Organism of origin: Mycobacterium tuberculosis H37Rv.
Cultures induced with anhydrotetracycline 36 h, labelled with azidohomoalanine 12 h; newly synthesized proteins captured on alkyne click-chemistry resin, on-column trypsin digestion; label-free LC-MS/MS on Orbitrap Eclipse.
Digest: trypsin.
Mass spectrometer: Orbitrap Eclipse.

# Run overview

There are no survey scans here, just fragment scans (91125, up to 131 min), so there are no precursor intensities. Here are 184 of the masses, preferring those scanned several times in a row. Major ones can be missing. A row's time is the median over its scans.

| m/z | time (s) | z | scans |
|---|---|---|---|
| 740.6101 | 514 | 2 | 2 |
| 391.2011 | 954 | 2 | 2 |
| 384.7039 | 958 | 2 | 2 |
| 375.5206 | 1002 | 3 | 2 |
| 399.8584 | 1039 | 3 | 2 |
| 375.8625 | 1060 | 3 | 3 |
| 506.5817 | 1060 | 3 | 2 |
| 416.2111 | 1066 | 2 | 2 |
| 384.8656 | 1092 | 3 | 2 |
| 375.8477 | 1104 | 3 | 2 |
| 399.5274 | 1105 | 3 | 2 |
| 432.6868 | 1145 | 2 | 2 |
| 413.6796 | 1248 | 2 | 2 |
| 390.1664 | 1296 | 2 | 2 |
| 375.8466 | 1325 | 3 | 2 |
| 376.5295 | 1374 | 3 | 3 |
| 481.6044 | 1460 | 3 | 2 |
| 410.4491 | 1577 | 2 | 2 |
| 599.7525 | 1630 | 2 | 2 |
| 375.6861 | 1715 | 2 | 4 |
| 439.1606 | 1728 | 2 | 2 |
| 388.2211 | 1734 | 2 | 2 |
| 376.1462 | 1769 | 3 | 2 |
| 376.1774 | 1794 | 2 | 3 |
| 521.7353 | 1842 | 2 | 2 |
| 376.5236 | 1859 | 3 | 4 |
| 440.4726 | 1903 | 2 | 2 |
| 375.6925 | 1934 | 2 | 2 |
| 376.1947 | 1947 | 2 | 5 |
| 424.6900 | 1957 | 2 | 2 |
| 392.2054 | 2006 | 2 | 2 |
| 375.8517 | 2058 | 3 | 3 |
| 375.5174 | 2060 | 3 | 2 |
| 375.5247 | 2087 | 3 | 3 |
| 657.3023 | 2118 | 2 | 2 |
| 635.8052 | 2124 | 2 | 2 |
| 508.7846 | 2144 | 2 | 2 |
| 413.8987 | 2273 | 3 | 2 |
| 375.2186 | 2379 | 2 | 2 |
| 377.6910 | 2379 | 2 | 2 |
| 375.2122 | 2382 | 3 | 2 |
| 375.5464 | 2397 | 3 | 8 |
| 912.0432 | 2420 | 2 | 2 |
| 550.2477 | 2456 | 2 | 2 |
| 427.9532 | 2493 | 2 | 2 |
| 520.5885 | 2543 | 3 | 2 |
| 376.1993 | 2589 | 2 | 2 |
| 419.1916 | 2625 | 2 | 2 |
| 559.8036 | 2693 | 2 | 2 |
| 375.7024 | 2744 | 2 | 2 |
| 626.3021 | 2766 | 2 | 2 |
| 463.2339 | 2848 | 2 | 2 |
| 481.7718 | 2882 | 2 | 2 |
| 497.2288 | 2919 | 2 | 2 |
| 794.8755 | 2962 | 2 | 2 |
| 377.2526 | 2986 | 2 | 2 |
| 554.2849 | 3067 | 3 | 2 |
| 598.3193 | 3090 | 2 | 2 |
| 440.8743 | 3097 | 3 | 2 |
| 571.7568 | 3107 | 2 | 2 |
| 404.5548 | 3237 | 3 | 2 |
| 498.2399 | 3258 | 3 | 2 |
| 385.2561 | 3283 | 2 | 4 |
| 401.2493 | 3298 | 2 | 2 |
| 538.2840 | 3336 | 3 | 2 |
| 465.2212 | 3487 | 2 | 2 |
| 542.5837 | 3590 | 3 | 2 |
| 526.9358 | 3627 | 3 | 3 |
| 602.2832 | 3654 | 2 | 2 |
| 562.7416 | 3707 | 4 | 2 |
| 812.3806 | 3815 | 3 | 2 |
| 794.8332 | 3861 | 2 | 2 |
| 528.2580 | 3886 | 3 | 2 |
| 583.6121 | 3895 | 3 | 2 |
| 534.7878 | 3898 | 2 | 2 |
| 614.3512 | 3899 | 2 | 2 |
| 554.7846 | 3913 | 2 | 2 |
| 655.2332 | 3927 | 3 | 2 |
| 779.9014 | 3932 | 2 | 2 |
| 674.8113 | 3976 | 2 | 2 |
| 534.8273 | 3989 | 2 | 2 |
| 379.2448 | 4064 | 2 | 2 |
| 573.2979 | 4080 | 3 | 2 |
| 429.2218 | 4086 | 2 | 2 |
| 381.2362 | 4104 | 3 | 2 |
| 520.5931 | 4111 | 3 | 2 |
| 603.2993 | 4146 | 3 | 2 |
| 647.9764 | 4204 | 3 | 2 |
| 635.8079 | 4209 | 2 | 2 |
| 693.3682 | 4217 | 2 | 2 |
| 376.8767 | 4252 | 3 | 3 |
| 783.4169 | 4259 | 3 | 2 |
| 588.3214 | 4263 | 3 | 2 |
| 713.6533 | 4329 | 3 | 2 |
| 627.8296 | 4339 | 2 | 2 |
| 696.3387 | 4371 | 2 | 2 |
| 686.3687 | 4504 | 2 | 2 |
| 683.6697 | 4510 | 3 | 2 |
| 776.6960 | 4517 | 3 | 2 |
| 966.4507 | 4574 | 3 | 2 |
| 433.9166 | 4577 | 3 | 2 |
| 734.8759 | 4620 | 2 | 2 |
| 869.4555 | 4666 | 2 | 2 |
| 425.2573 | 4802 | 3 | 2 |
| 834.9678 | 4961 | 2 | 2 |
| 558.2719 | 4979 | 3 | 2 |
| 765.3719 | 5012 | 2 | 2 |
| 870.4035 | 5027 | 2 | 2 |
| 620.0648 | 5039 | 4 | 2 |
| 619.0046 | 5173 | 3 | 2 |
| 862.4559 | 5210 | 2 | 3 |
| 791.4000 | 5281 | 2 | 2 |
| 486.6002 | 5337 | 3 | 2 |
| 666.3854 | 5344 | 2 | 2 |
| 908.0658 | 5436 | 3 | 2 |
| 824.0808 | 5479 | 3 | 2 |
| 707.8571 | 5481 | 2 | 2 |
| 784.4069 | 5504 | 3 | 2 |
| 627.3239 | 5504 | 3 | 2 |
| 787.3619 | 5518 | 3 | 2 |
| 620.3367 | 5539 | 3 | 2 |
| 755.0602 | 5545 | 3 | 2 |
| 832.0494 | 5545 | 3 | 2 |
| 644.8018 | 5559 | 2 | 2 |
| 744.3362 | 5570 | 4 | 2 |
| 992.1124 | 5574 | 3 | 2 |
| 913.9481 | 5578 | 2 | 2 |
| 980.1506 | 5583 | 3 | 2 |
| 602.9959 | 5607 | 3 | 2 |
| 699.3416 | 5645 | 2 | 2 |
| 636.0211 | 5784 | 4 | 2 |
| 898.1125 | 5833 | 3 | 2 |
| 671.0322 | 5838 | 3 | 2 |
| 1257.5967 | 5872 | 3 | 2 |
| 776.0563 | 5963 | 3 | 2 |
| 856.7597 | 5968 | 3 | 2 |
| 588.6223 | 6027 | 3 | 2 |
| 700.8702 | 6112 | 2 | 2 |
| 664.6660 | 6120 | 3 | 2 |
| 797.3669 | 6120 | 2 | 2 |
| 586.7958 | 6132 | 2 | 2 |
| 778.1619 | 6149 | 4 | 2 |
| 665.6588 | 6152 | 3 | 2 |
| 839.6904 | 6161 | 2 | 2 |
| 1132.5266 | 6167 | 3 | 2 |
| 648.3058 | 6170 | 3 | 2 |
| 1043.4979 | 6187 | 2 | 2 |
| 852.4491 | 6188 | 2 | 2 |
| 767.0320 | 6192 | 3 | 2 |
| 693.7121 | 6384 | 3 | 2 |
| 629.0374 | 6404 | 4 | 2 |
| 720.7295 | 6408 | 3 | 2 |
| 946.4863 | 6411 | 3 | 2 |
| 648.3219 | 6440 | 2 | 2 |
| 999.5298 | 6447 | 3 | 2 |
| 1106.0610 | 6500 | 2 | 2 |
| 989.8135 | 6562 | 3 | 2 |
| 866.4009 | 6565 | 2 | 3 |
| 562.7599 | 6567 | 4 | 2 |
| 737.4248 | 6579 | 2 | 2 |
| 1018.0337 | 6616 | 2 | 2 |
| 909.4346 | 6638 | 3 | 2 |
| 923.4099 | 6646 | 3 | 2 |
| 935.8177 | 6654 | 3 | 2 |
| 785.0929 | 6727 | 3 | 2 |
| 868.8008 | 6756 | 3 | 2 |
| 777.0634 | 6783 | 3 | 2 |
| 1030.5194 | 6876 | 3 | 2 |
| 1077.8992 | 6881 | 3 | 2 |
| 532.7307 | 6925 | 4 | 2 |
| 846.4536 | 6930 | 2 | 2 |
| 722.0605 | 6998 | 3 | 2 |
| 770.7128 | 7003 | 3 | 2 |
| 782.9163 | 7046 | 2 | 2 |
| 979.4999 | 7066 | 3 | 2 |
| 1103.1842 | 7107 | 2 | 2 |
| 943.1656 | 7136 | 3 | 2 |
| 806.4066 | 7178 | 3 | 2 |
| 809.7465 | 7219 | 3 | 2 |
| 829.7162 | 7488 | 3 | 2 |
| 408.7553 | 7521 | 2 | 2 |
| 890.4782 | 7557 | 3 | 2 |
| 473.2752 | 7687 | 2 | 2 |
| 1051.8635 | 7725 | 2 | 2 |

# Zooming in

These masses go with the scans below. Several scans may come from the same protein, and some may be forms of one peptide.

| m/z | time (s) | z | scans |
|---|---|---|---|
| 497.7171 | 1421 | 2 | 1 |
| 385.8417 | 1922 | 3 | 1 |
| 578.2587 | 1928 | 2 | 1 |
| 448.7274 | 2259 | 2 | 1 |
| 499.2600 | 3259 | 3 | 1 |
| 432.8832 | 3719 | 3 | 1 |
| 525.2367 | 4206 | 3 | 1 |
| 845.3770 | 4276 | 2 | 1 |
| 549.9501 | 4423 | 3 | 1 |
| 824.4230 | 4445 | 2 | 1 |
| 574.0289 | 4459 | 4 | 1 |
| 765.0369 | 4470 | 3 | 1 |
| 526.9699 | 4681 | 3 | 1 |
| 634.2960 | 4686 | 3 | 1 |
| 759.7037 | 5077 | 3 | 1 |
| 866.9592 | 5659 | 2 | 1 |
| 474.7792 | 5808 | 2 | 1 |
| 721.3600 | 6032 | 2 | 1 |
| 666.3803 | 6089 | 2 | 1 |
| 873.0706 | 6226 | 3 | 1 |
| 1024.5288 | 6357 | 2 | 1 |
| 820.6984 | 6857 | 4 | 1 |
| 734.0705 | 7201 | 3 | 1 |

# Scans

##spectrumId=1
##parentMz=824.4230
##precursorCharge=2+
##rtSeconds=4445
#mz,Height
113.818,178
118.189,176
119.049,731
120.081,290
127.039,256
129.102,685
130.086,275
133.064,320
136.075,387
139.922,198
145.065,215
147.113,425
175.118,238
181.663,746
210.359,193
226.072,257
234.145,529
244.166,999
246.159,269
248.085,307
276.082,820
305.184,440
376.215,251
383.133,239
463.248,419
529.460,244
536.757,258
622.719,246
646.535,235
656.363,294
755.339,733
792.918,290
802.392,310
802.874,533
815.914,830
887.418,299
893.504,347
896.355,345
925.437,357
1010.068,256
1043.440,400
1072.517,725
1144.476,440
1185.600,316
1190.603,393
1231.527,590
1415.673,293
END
Possible peptides:
- AERGEPDLGFISAASK | confident, 98%
Marked peaks: 147.113: y1, 234.145: y2, 305.184: y3, 376.215: y4, 463.248: y5, 893.504: y9, 755.339: b7, 925.437: b9, 1072.517: b10, 536.757: b10^2, 1185.600: b11, 129.102: y1-H2O, 130.086: y1-NH3, 815.914: precursor-NH3^2, 120.081: Imm-F

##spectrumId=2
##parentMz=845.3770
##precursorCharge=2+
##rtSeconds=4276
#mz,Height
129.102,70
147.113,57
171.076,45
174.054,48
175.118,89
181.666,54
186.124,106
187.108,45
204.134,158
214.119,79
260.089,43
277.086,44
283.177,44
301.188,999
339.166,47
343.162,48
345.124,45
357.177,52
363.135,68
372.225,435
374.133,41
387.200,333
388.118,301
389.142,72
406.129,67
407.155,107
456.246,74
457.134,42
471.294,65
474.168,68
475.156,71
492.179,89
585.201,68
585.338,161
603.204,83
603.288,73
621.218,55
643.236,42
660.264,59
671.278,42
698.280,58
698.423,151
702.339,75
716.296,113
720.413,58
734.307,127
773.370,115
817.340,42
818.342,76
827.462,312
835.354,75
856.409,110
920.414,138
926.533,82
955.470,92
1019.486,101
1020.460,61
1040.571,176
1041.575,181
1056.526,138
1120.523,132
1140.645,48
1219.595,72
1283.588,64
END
Possible peptides:
- STW(diox)YTVM(ox)AVTDPDR | fairly confident, 90%
Marked peaks: 175.118: y1, 387.200: y3, 702.339: y6, 773.370: y7, 920.414: y8, 1019.486: y9, 1120.523: y10, 1283.588: y11, 407.155: b3, 671.278: b5, 856.409: y8-CH4SO, 1056.526: y10-CH4SO, 1219.595: y11-CH4SO, 171.076: b2-H2O, 389.142: b3-H2O

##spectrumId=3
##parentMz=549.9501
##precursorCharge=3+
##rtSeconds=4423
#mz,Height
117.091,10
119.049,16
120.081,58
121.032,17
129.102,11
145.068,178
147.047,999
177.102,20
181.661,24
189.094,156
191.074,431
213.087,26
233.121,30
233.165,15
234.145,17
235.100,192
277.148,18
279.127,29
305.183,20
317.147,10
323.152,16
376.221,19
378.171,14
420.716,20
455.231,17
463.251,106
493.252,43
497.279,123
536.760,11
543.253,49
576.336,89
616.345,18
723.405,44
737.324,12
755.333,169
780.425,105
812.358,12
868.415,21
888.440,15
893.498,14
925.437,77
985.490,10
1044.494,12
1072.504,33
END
The same neutral mass as scan 1, at another charge and at about the same time. The peaks in common include scan 1's b7, b9, b10, b10^2, y2, y3, y4 and y5.
Possible peptides:
- AERGEPDLGFISAASK | confident, 99%
Marked peaks: 234.145: y2, 305.183: y3, 376.221: y4, 463.251: y5, 576.336: y6, 723.405: y7, 780.425: y8, 543.253: b5, 755.333: b7, 378.171: b7^2, 868.415: b8, 925.437: b9, 1072.504: b10, 536.760: b10^2, 129.102: y1-H2O, 737.324: b7-H2O, 317.147: SAAS internal, 120.081: Imm-F

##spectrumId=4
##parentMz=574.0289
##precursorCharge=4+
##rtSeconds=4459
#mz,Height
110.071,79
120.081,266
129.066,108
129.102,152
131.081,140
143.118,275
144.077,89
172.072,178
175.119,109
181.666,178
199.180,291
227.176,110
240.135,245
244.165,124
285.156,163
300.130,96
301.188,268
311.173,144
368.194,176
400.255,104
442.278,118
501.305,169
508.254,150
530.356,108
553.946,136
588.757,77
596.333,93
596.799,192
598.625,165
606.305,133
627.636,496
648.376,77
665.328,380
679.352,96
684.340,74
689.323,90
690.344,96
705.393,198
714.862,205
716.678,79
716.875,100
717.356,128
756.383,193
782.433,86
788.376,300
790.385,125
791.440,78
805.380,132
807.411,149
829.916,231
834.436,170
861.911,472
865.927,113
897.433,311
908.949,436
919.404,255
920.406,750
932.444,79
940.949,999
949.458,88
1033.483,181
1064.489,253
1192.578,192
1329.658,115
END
Possible peptides:
- GANGISAFM(ox)VHKDDEGFTVGPK | confident, 99%
Marked peaks: 244.165: y2, 301.188: y3, 400.255: y4, 501.305: y5, 648.376: y6, 705.393: y7, 834.436: y8, 949.458: y9, 1064.489: y10, 1192.578: y11, 596.799: y11^2, 1329.658: y12, 665.328: y12^2, 714.862: y13^2, 788.376: y14^2, 861.911: y15^2, 897.433: y16^2, 598.625: y16^3, 940.949: y17^2, 627.636: y17^3, 684.340: y19^3, 129.066: b2, 300.130: b4, 129.102: y1-H2O, 932.444: y9-NH3, 756.383: y14-CH4SO^2, 829.916: y15-CH4SO^2, 908.949: y17-CH4SO^2, 606.305: b12-H2O^2, 144.077: NG-CO internal, 172.072: NG internal, 285.156: NGI internal, 110.071: Imm-H, 120.081: Imm-F

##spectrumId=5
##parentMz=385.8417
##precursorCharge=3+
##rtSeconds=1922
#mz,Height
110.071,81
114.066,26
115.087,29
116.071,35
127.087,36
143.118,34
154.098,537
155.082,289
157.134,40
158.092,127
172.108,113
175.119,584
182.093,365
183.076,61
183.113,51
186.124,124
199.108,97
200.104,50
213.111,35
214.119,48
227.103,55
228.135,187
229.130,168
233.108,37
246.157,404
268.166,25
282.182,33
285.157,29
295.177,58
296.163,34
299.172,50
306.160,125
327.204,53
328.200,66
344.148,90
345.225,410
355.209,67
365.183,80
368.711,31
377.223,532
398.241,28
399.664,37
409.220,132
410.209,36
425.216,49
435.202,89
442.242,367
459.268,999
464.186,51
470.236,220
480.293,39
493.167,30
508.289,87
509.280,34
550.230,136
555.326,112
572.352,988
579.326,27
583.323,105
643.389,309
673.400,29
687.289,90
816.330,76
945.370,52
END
Possible peptides:
- LPEEHDEMR | confident, 99%
Marked peaks: 175.119: y1, 306.160: y2, 435.202: y3, 550.230: y4, 687.289: y5, 344.148: y5^2, 816.330: y6, 945.370: y7, 158.092: y1-NH3, 399.664: y6-H2O^2, 464.186: y7-H2O^2, 110.071: Imm-H

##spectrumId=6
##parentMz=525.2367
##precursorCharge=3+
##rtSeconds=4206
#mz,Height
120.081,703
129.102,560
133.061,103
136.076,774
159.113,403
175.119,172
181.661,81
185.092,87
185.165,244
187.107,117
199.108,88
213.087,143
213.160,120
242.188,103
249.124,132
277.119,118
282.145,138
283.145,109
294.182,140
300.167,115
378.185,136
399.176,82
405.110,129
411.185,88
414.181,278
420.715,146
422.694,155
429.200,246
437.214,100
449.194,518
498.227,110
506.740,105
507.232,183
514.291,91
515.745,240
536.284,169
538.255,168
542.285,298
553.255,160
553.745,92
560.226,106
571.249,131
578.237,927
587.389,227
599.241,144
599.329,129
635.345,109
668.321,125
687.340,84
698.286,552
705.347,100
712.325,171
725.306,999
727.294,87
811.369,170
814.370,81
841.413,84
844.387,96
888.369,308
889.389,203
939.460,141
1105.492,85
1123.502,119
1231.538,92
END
Possible peptides:
- GSPTTELYFENC(cam)R | confident, 99%
Marked peaks: 175.119: y1, 449.194: y3, 578.237: y4, 725.306: y5, 888.369: y6, 1231.538: y9, 560.226: y4-H2O, 668.321: b7-H2O, 429.200: PTTE internal, 542.285: PTTEL internal, 705.347: PTTELY internal, 120.081: Imm-F, 136.076: Imm-Y

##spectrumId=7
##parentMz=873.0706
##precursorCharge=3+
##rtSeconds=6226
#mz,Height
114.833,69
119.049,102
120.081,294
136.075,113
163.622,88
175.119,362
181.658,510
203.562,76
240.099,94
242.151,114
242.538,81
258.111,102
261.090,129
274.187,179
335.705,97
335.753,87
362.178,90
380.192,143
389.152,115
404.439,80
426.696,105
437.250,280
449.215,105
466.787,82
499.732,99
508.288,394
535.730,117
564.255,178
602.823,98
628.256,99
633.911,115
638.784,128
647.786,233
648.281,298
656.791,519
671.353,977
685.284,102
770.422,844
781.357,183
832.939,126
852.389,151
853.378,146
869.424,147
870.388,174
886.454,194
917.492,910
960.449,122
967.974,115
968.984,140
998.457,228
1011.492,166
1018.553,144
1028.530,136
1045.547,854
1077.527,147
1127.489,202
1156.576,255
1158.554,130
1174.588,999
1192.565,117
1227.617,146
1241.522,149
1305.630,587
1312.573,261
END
Possible peptides:
- ELHSSGSTAQENAMEQFVYAYVR | confident, 99%
Marked peaks: 175.119: y1, 274.187: y2, 437.250: y3, 508.288: y4, 671.353: y5, 770.422: y6, 917.492: y7, 1045.547: y8, 1174.588: y9, 1305.630: y10, 960.449: y16^2, 380.192: b3, 870.388: b9, 998.457: b10, 499.732: b10^2, 1127.489: b11, 564.255: b11^2, 1241.522: b12, 1312.573: b13, 656.791: b13^2, 1028.530: y8-NH3, 1156.576: y9-H2O, 362.178: b3-H2O, 449.215: b4-H2O, 781.357: b8-H2O, 852.389: b9-H2O, 426.696: b9-H2O^2, 647.786: b13-H2O^2, 648.281: b13-NH3^2, 240.099: QE-H2O internal, 258.111: QE internal, 261.090: ME internal, 389.152: MEQ internal, 120.081: Imm-F, 136.075: Imm-Y

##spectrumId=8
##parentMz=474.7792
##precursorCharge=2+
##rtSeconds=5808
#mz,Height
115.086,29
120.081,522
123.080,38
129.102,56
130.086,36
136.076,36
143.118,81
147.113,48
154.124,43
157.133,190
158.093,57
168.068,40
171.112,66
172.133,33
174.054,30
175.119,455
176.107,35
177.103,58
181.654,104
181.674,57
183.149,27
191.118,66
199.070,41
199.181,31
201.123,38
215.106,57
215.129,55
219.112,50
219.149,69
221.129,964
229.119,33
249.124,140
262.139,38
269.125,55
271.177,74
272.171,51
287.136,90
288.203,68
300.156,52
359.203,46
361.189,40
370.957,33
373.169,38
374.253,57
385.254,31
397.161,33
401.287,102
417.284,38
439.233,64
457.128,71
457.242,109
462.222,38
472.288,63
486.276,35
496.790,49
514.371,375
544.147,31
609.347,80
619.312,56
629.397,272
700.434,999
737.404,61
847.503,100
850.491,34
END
Possible peptides:
- TFADLLLR | confident, 99%
Marked peaks: 175.119: y1, 288.203: y2, 401.287: y3, 514.371: y4, 629.397: y5, 700.434: y6, 847.503: y7, 249.124: b2, 158.093: y1-NH3, 271.177: y2-NH3, 221.129: a2, 191.118: FA-CO internal, 201.123: DL-CO internal, 219.112: FA internal, 229.119: DL internal, 300.156: ADL internal, 120.081: Imm-F

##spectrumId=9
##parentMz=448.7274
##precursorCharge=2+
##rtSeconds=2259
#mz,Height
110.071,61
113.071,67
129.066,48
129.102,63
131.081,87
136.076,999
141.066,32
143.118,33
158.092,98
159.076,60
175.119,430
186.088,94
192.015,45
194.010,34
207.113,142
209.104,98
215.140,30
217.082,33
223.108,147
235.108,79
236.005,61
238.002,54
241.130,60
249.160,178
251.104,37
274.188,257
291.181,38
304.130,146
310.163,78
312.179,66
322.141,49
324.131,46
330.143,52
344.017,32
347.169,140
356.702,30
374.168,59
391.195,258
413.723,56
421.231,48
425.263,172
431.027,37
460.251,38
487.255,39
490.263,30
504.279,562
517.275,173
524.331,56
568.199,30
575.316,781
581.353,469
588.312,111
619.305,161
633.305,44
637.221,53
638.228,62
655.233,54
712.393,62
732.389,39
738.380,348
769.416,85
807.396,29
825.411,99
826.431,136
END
Possible peptides:
- ASYALSER | confident, 99%
Marked peaks: 175.119: y1, 391.195: y3, 504.279: y4, 575.316: y5, 738.380: y6, 825.411: y7, 159.076: b2, 322.141: b3, 158.092: y1-NH3, 374.168: y3-NH3, 487.255: y4-NH3, 807.396: y7-H2O, 141.066: b2-H2O, 304.130: b3-H2O, 131.081: a2, 207.113: YA-CO internal, 217.082: SE internal, 223.108: SY-CO internal, 235.108: YA internal, 251.104: SY internal, 136.076: Imm-Y

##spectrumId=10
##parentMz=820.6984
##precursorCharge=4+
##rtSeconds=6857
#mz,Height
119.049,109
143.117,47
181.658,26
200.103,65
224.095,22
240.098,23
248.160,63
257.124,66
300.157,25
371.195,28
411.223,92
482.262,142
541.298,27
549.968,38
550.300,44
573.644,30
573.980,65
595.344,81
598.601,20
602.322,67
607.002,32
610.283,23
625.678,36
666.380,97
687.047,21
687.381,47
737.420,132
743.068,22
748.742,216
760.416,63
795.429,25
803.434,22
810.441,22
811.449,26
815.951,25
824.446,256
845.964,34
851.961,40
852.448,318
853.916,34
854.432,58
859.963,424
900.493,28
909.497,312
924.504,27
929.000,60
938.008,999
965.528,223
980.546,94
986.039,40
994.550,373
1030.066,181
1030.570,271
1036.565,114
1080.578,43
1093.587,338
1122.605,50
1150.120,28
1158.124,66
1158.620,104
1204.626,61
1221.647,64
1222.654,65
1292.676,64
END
Possible peptides:
- TALATLDHTRPTIGAQAVGIAQGALDAAIAYTK | confident, 99%
Marked peaks: 248.160: y2, 411.223: y3, 482.262: y4, 595.344: y5, 666.380: y6, 737.420: y7, 852.448: y8, 965.528: y9, 1036.565: y10, 1093.587: y11, 1221.647: y12, 1292.676: y13, 1080.578: b10, 760.416: b15^2, 824.446: b16^2, 549.968: b16^3, 859.963: b17^2, 573.644: b17^3, 909.497: b18^2, 938.008: b19^2, 625.678: b19^3, 994.550: b20^2, 1030.066: b21^2, 687.047: b21^3, 1122.605: b23^2, 748.742: b23^3, 1158.124: b24^2, 1204.626: y12-NH3, 602.322: y12-H2O^2, 687.381: b13-H2O^2, 900.493: b18-H2O^2, 929.000: b19-H2O^2, 986.039: b20-NH3^2, 200.103: AQ internal, 257.124: GAQ internal, 300.157: ALD internal, 371.195: ALDA internal, 550.300: b16^3 M+1, 1030.570: b21^2 M+1, 1158.620: b24^2 M+1, 1222.654: y12 M+1

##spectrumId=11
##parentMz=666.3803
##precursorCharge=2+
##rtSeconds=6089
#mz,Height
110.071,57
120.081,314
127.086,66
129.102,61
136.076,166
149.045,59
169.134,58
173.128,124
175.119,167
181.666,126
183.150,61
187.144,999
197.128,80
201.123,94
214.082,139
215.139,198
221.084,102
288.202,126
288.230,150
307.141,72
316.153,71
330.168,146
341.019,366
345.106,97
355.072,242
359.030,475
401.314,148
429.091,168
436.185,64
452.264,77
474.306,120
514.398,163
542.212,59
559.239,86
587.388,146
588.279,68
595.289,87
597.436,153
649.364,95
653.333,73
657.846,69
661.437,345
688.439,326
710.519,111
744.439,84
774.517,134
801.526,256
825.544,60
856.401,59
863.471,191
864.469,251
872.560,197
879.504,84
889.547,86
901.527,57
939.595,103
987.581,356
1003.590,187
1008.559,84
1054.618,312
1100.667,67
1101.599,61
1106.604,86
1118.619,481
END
Possible peptides:
- GSSLDALTLSVLR | confident, 99%
Marked peaks: 175.119: y1, 288.202: y2, 474.306: y4, 587.388: y5, 688.439: y6, 801.526: y7, 872.560: y8, 987.581: y9, 1100.667: y10, 214.082: b3-H2O

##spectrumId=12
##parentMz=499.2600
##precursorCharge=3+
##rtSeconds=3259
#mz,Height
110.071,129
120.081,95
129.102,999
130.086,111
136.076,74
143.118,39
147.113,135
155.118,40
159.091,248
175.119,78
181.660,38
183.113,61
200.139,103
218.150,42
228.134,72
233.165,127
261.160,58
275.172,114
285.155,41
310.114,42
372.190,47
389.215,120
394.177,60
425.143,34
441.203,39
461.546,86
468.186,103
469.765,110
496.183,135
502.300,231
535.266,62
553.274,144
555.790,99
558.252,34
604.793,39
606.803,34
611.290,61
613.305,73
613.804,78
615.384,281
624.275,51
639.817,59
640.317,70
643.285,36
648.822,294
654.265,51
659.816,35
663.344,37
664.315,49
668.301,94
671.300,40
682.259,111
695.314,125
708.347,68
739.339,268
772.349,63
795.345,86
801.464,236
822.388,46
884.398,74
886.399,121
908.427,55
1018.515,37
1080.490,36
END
Possible peptides:
- AKADGDHWILNGAK | confident, 99%
Marked peaks: 147.113: y1, 218.150: y2, 275.172: y3, 389.215: y4, 502.300: y5, 615.384: y6, 801.464: y7, 469.765: y8^2, 555.790: y10^2, 613.305: y11^2, 648.822: y12^2, 200.139: b2, 558.252: b6, 695.314: b7, 441.203: b8^2, 639.817: b12^2, 129.102: y1-H2O, 130.086: y1-NH3, 372.190: y4-NH3, 604.793: y11-NH3^2, 183.113: b2-NH3, 228.134: LN internal, 285.155: LNG internal, 310.114: GDH internal, 425.143: DGDH internal, 110.071: Imm-H, 159.091: Imm-W, 613.804: y11^2 M+1, 640.317: b12^2 M+1

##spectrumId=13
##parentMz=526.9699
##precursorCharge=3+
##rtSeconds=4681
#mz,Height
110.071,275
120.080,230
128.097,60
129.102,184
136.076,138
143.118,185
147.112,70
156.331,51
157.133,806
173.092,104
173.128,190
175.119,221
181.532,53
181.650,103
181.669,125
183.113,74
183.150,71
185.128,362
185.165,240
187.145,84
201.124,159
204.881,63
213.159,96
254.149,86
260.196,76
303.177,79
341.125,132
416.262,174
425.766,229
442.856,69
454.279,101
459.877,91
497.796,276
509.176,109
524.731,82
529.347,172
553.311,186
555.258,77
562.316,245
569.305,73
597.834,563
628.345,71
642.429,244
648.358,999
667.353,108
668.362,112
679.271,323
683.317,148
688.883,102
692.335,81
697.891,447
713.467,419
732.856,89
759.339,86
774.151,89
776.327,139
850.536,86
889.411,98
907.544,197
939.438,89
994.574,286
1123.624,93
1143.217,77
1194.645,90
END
Possible peptides:
- ALVTAESGHALLLGAR | confident, 99%
Marked peaks: 175.119: y1, 303.177: y3, 416.262: y4, 529.347: y5, 642.429: y6, 713.467: y7, 425.766: y8^2, 907.544: y9, 454.279: y9^2, 994.574: y10, 497.796: y10^2, 1123.624: y11, 562.316: y11^2, 597.834: y12^2, 648.358: y13^2, 697.891: y14^2, 185.128: b2, 553.311: y11-H2O^2, 688.883: y14-H2O^2, 157.133: a2, 173.092: TA internal, 173.128: VT-CO internal, 183.113: VT-H2O internal, 185.165: LV-CO internal, 201.124: VT internal, 213.159: LV internal, 110.071: Imm-H

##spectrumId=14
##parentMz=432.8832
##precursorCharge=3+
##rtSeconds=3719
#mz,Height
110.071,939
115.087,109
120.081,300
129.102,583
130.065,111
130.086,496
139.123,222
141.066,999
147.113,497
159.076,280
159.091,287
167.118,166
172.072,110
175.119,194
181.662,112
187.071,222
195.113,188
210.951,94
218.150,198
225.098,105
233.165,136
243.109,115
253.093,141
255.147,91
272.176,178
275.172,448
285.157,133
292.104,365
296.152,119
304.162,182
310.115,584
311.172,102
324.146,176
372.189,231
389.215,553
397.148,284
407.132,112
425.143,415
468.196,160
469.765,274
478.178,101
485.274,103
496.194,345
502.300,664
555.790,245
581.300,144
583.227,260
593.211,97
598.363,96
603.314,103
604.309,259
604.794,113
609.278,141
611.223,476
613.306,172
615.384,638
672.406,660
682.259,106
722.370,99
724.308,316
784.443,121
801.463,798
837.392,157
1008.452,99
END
Relative to scan 12, this peptide measures about 199.13 Da lighter. Shared peaks include scan 12's y3, y4, y5, y6, y7, y8^2, y10^2 and y11^2.
Possible peptides:
- ADGDHWILNGAK | confident, 99%
Marked peaks: 147.113: y1, 218.150: y2, 275.172: y3, 389.215: y4, 195.113: y4^2, 502.300: y5, 615.384: y6, 801.463: y7, 469.765: y8^2, 555.790: y10^2, 613.306: y11^2, 187.071: b2, 682.259: b6, 129.102: y1-H2O, 130.086: y1-NH3, 372.189: y4-NH3, 485.274: y5-NH3, 598.363: y6-NH3, 784.443: y7-NH3, 604.794: y11-NH3^2, 159.076: a2, 172.072: NG internal, 225.098: DH-CO internal, 243.109: NGA internal, 253.093: DH internal, 285.157: LNG internal, 296.152: HW-CO internal, 310.115: GDH internal, 324.146: HW internal, 425.143: DGDH internal, 496.194: GDHW internal, 110.071: Imm-H, 159.091: Imm-W

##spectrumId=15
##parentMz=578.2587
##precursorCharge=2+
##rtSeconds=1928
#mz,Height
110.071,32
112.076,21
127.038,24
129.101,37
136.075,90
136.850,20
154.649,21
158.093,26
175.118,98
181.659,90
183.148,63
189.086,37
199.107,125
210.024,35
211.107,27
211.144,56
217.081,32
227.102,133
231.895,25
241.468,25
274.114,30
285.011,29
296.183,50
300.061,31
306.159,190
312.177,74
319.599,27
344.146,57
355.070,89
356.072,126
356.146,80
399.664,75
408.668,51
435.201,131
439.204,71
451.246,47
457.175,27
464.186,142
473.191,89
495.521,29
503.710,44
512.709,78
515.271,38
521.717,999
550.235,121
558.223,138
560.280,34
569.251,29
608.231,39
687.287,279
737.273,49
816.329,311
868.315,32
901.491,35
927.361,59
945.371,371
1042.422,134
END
The same neutral mass as scan 5, in a different charge state and at about the same time. Shared peaks include that scan's y1, y2, y3, y4, y5, y5^2, y6 and y7.
Possible peptides:
- LPEEHDEMR | confident, 99%
Marked peaks: 175.118: y1, 306.159: y2, 435.201: y3, 550.235: y4, 687.287: y5, 344.146: y5^2, 816.329: y6, 408.668: y6^2, 945.371: y7, 473.191: y7^2, 1042.422: y8, 521.717: y8^2, 211.144: b2, 158.093: y1-NH3, 399.664: y6-H2O^2, 927.361: y7-H2O, 464.186: y7-H2O^2, 512.709: y8-H2O^2, 183.148: a2, 569.251: precursor-H2O^2, 199.107: PE-CO internal, 227.102: PE internal, 356.146: PEE internal, 608.231: PEEHD internal, 737.273: PEEHDE internal, 110.071: Imm-H

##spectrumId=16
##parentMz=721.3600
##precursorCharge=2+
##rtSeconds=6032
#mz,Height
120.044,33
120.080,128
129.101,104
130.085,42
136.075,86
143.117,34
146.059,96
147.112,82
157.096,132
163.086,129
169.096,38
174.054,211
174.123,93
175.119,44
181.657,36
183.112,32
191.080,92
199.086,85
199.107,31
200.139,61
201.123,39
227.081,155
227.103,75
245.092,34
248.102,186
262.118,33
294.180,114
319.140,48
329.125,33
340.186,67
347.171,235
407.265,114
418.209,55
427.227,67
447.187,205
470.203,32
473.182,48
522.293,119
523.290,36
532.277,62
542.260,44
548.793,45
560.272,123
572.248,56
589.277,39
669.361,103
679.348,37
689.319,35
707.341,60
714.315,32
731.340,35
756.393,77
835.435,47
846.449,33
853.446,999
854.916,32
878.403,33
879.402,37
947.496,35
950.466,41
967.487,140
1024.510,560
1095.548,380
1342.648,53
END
Possible peptides:
- VGW(kyn)AGNPSFDLFK | fairly confident, 90%
Marked peaks: 147.112: y1, 294.180: y2, 407.265: y3, 522.293: y4, 669.361: y5, 756.393: y6, 853.446: y7, 427.227: y7^2, 967.487: y8, 1024.510: y9, 1095.548: y10, 1342.648: y12, 157.096: b2, 347.171: b3, 418.209: b4, 589.277: b6, 130.085: y1-NH3, 835.435: y7-H2O, 950.466: y8-NH3, 572.248: b6-NH3, 129.101: a2, 248.102: GW(kyn) internal, 262.118: W(kyn)A internal, 319.140: GW(kyn)A internal, 447.187: PSFD internal, 560.272: PSFDL internal, 707.341: PSFDLF internal, 120.080: Imm-F

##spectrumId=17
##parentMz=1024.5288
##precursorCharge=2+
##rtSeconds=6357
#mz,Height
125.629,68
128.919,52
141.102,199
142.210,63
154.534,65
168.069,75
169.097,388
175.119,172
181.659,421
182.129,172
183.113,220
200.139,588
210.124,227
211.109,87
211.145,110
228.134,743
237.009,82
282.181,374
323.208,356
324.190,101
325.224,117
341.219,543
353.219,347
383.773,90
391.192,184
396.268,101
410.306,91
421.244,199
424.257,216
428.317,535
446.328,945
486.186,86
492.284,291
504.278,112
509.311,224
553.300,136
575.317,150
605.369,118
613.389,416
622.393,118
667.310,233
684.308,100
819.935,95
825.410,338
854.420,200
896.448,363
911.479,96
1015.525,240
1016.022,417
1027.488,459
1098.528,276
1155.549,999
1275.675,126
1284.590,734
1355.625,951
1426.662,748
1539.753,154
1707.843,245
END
Compared with scan 9, the neutral mass is about 1151.60 Da heavier. Recurring here: scan 9's y1, y3, y4, y5 and y7.
Possible peptides:
- QVLPALAAEGAMASYALSER | confident, 99%
Marked peaks: 175.119: y1, 391.192: y3, 504.278: y4, 575.317: y5, 825.410: y7, 896.448: y8, 1027.488: y9, 1098.528: y10, 1155.549: y11, 1284.590: y12, 1355.625: y13, 1426.662: y14, 1539.753: y15, 1707.843: y17, 854.420: y17^2, 228.134: b2, 341.219: b3, 509.311: b5, 622.393: b6, 210.124: b2-H2O, 211.109: b2-NH3, 323.208: b3-H2O, 324.190: b3-NH3, 421.244: b4-NH3, 492.284: b5-NH3, 605.369: b6-NH3, 200.139: a2, 1015.525: precursor-H2O^2, 1016.022: precursor-NH3^2, 141.102: PA-CO internal, 169.097: PA internal, 211.145: LP internal, 282.181: LPA internal, 353.219: PALA internal, 424.257: PALAA internal, 553.300: PALAAE internal

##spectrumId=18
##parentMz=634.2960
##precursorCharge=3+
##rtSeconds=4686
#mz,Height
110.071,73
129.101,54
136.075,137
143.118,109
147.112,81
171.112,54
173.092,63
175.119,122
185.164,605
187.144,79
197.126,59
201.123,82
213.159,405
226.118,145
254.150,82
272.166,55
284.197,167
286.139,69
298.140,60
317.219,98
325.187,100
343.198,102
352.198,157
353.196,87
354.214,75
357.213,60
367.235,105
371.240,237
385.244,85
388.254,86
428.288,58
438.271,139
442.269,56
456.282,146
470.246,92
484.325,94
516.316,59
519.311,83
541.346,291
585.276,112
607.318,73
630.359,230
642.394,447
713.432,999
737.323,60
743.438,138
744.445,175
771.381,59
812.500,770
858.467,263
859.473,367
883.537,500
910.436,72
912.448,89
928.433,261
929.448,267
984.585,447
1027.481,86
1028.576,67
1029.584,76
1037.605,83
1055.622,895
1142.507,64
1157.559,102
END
Possible peptides:
- VSELC(cam)GLDVDDIDTGHR | fairly confident, 90%
Marked peaks: 175.119: y1, 470.246: y4, 585.276: y5, 1027.481: y9, 1142.507: y10, 298.140: b3-H2O, 110.071: Imm-H
Probable second peptide in the scan: LVATAVATGLPVR, charge 2, m/z 634.39; its peaks: 213.159: b2, 284.197: b3, 371.240: y3, 385.244: b4, 456.282: b5, 484.325: y4, 541.346: y5, 642.394: y6, 713.432: y7, 812.500: y8, 883.537: y9, 984.585: y10, 1055.622: y11

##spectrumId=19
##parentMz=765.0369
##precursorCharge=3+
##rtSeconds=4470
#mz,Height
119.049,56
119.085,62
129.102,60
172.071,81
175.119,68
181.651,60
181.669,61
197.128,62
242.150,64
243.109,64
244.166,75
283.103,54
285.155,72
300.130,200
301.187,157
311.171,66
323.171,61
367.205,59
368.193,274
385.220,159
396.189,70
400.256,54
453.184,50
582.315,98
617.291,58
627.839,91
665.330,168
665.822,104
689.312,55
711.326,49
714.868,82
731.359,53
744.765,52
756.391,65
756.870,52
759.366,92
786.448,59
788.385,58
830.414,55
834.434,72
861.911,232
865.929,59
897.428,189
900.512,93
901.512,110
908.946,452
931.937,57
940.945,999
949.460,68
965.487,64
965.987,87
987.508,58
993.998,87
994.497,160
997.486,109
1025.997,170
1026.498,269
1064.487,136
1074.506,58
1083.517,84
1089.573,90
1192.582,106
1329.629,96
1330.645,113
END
Same neutral mass as scan 4, at another charge and at about the same time. Shared peaks include that scan's y8, y9, y10, y11, y12^2, y15^2, y16^2 and y17^2.
Possible peptides:
- GANGISAFM(ox)VHKDDEGFTVGPK | confident, 99%
Marked peaks: 244.166: y2, 301.187: y3, 400.256: y4, 834.434: y8, 949.460: y9, 1064.487: y10, 1192.582: y11, 665.330: y12^2, 861.911: y15^2, 897.428: y16^2, 940.945: y17^2, 997.486: y18^2, 1025.997: y19^2, 243.109: b3, 300.130: b4, 129.102: y1-H2O, 242.150: y5-H2O^2, 908.946: y17-CH4SO^2, 931.937: y17-H2O^2, 965.487: y18-CH4SO^2, 993.998: y19-CH4SO^2, 1074.506: y20-NH3^2, 283.103: b4-NH3, 396.189: b5-NH3, 759.366: precursor-NH3^3, 172.071: NG internal, 285.155: NGI internal, 965.987: y18-CH4SO^2 M+1, 994.497: y19-CH4SO^2 M+1, 1026.498: y19^2 M+1

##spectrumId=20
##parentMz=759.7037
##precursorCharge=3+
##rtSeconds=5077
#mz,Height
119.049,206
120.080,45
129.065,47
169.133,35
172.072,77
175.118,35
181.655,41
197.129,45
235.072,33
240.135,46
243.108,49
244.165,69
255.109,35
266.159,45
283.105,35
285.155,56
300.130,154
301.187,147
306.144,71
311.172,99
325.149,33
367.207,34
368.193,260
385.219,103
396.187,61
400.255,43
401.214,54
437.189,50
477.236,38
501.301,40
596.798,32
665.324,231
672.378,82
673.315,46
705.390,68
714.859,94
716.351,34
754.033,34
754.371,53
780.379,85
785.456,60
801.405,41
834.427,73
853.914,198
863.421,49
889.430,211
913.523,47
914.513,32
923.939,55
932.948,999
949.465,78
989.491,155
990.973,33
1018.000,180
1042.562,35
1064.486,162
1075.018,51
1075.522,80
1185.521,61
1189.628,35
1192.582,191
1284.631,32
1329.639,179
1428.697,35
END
Relative to scan 4, the neutral mass is about 16.00 Da lighter. Recurring here: that scan's y8, y9, y10, y11, y11^2, y12, y12^2 and y13^2. Moved by the same mass, divided by the ion's charge: that scan's y14^2 to 780.379, y15^2 to 853.914, y16^2 to 889.430, y17^2 to 932.948.
Possible peptides:
- GANGISAFMVHKDDEGFTVGPK | confident, 99%
Marked peaks: 244.165: y2, 301.187: y3, 400.255: y4, 501.301: y5, 705.390: y7, 834.427: y8, 949.465: y9, 1064.486: y10, 1192.582: y11, 596.798: y11^2, 1329.639: y12, 665.324: y12^2, 1428.697: y13, 714.859: y13^2, 780.379: y14^2, 853.914: y15^2, 889.430: y16^2, 932.948: y17^2, 989.491: y18^2, 1018.000: y19^2, 1075.018: y20^2, 129.065: b2, 243.108: b3, 300.130: b4, 923.939: y17-H2O^2, 283.105: b4-NH3, 396.187: b5-NH3, 754.033: precursor-NH3^3, 172.072: NG internal, 266.159: HK internal, 285.155: NGI internal, 306.144: SAF internal, 120.080: Imm-F, 754.371: precursor-NH3^3 M+1, 1075.522: y20^2 M+1

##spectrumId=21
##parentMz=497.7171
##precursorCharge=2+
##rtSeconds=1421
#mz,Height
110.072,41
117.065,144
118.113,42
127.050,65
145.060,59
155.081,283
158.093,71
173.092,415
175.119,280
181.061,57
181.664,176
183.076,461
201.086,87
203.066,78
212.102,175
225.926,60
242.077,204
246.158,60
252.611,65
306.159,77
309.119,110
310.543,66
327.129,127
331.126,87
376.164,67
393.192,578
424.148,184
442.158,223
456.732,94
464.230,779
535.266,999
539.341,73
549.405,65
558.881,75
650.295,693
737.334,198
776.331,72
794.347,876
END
Possible peptides:
- EAGSDAASMR | confident, 99%
Marked peaks: 175.119: y1, 306.159: y2, 393.192: y3, 464.230: y4, 535.266: y5, 650.295: y6, 737.334: y7, 794.347: y8, 201.086: b2, 158.093: y1-NH3, 376.164: y3-NH3, 776.331: y8-H2O, 183.076: b2-H2O, 327.129: b4-H2O, 442.158: b5-H2O, 173.092: a2, 117.065: GS-CO internal, 127.050: GS-H2O internal, 145.060: GS internal, 203.066: SD internal, 331.126: AGSD internal

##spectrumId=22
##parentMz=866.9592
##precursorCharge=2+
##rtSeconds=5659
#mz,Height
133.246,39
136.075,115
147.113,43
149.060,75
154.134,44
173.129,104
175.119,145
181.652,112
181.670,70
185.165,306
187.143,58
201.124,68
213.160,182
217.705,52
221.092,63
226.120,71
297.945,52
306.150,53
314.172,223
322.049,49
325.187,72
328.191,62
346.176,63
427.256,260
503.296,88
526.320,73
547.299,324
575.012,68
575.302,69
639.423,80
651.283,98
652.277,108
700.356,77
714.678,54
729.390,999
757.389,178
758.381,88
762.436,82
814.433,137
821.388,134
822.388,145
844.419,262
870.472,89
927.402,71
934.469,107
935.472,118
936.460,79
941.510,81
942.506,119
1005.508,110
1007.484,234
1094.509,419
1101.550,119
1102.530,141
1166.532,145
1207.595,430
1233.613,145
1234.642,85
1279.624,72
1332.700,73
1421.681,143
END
Possible peptides:
- LVVDVLSYDPETVQR | confident, 99%
Marked peaks: 175.119: y1, 503.296: y4, 729.390: y6, 844.419: y7, 1007.484: y8, 1094.509: y9, 1207.595: y10, 1421.681: y12, 213.160: b2, 427.256: b4, 526.320: b5, 185.165: a2, 173.129: LS-CO internal, 201.124: LS internal, 314.172: VVD internal, 136.075: Imm-Y

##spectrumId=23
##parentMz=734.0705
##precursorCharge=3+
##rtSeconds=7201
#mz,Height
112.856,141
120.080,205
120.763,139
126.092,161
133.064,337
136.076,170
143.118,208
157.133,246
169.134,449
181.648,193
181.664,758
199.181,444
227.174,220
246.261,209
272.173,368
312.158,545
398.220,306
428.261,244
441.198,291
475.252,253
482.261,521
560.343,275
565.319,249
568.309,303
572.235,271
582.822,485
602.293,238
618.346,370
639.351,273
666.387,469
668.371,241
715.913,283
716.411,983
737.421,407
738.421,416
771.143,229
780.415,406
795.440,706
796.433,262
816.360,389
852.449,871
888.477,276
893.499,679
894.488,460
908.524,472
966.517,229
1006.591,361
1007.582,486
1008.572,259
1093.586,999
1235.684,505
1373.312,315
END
Relative to scan 10, this peptide measures about 1079.57 Da lighter. The peaks in common include that scan's y4, y6, y7, y8 and y11.
Possible peptides:
- PTIGAQAVGIAQGALDAAIAYTK | confident, 99%
Marked peaks: 482.261: y4, 666.387: y6, 737.421: y7, 852.449: y8, 1093.586: y11, 568.309: b6, 639.351: b7, 738.421: b8, 795.440: b9, 908.524: b10, 1235.684: b14, 136.076: Imm-Y

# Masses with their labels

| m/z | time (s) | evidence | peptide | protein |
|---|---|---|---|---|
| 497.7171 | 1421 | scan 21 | EAGSDAASMR | fadE25 |
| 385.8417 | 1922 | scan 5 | LPEEHDEMR | fadE25 |
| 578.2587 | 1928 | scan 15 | LPEEHDEMR | fadE25 |
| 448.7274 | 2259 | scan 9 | ASYALSER | fadE25 |
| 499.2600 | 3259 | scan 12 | AKADGDHWILNGAK | fadE25 |
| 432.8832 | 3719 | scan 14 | ADGDHWILNGAK | fadE25 |
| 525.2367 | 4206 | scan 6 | GSPTTELYFENC(cam)R | fadE25 |
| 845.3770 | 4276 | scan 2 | STW(diox)YTVM(ox)AVTDPDR | fadE25 |
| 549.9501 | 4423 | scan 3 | AERGEPDLGFISAASK | fadE25 |
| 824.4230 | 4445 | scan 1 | AERGEPDLGFISAASK | fadE25 |
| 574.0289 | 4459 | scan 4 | GANGISAFM(ox)VHKDDEGFTVGPK | fadE25 |
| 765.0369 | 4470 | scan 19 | GANGISAFM(ox)VHKDDEGFTVGPK | fadE25 |
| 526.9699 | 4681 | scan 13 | ALVTAESGHALLLGAR | xerC |
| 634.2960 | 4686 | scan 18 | VSELC(cam)GLDVDDIDTGHR | xerC |
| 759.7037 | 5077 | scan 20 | GANGISAFMVHKDDEGFTVGPK | fadE25 |
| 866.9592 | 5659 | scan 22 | LVVDVLSYDPETVQR | Probable conserved Mce associated transmembrane protein (O07420) |
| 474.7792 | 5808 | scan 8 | TFADLLLR | Probable conserved Mce associated transmembrane protein (O07420) |
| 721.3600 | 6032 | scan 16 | VGW(kyn)AGNPSFDLFK | fadE25 |
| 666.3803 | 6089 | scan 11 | GSSLDALTLSVLR | xerC |
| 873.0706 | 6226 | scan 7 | ELHSSGSTAQENAMEQFVYAYVR | pstS2 |
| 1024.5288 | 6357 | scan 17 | QVLPALAAEGAMASYALSER | fadE25 |
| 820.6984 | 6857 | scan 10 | TALATLDHTRPTIGAQAVGIAQGALDAAIAYTK | fadE25 |
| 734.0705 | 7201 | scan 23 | PTIGAQAVGIAQGALDAAIAYTK | fadE25 |

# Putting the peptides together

- Scans 1, 2, 3, 4, 5, 6, 9, 10, 12, 14, 15, 16, 17, 19, 20, 21 and 23: 13 peptides of Probable acyl-CoA dehydrogenase FadE25 (fadE25, P9WQG1). These scans cover residues 2-23, 118-147, 150-163, 172-207, 215-227, 243-275 and 315-330 of its 389 residues.
- Scans 8 and 22: 2 peptides of Probable conserved Mce associated transmembrane protein (Rv0176, O07420). These scans cover residues 138-145 and 207-221 of its 322 residues.
- Scans 11, 13 and 18: 3 peptides of Tyrosine recombinase XerC (xerC, P9WF35). These scans cover residues 41-53, 150-166 and 200-215 of its 298 residues.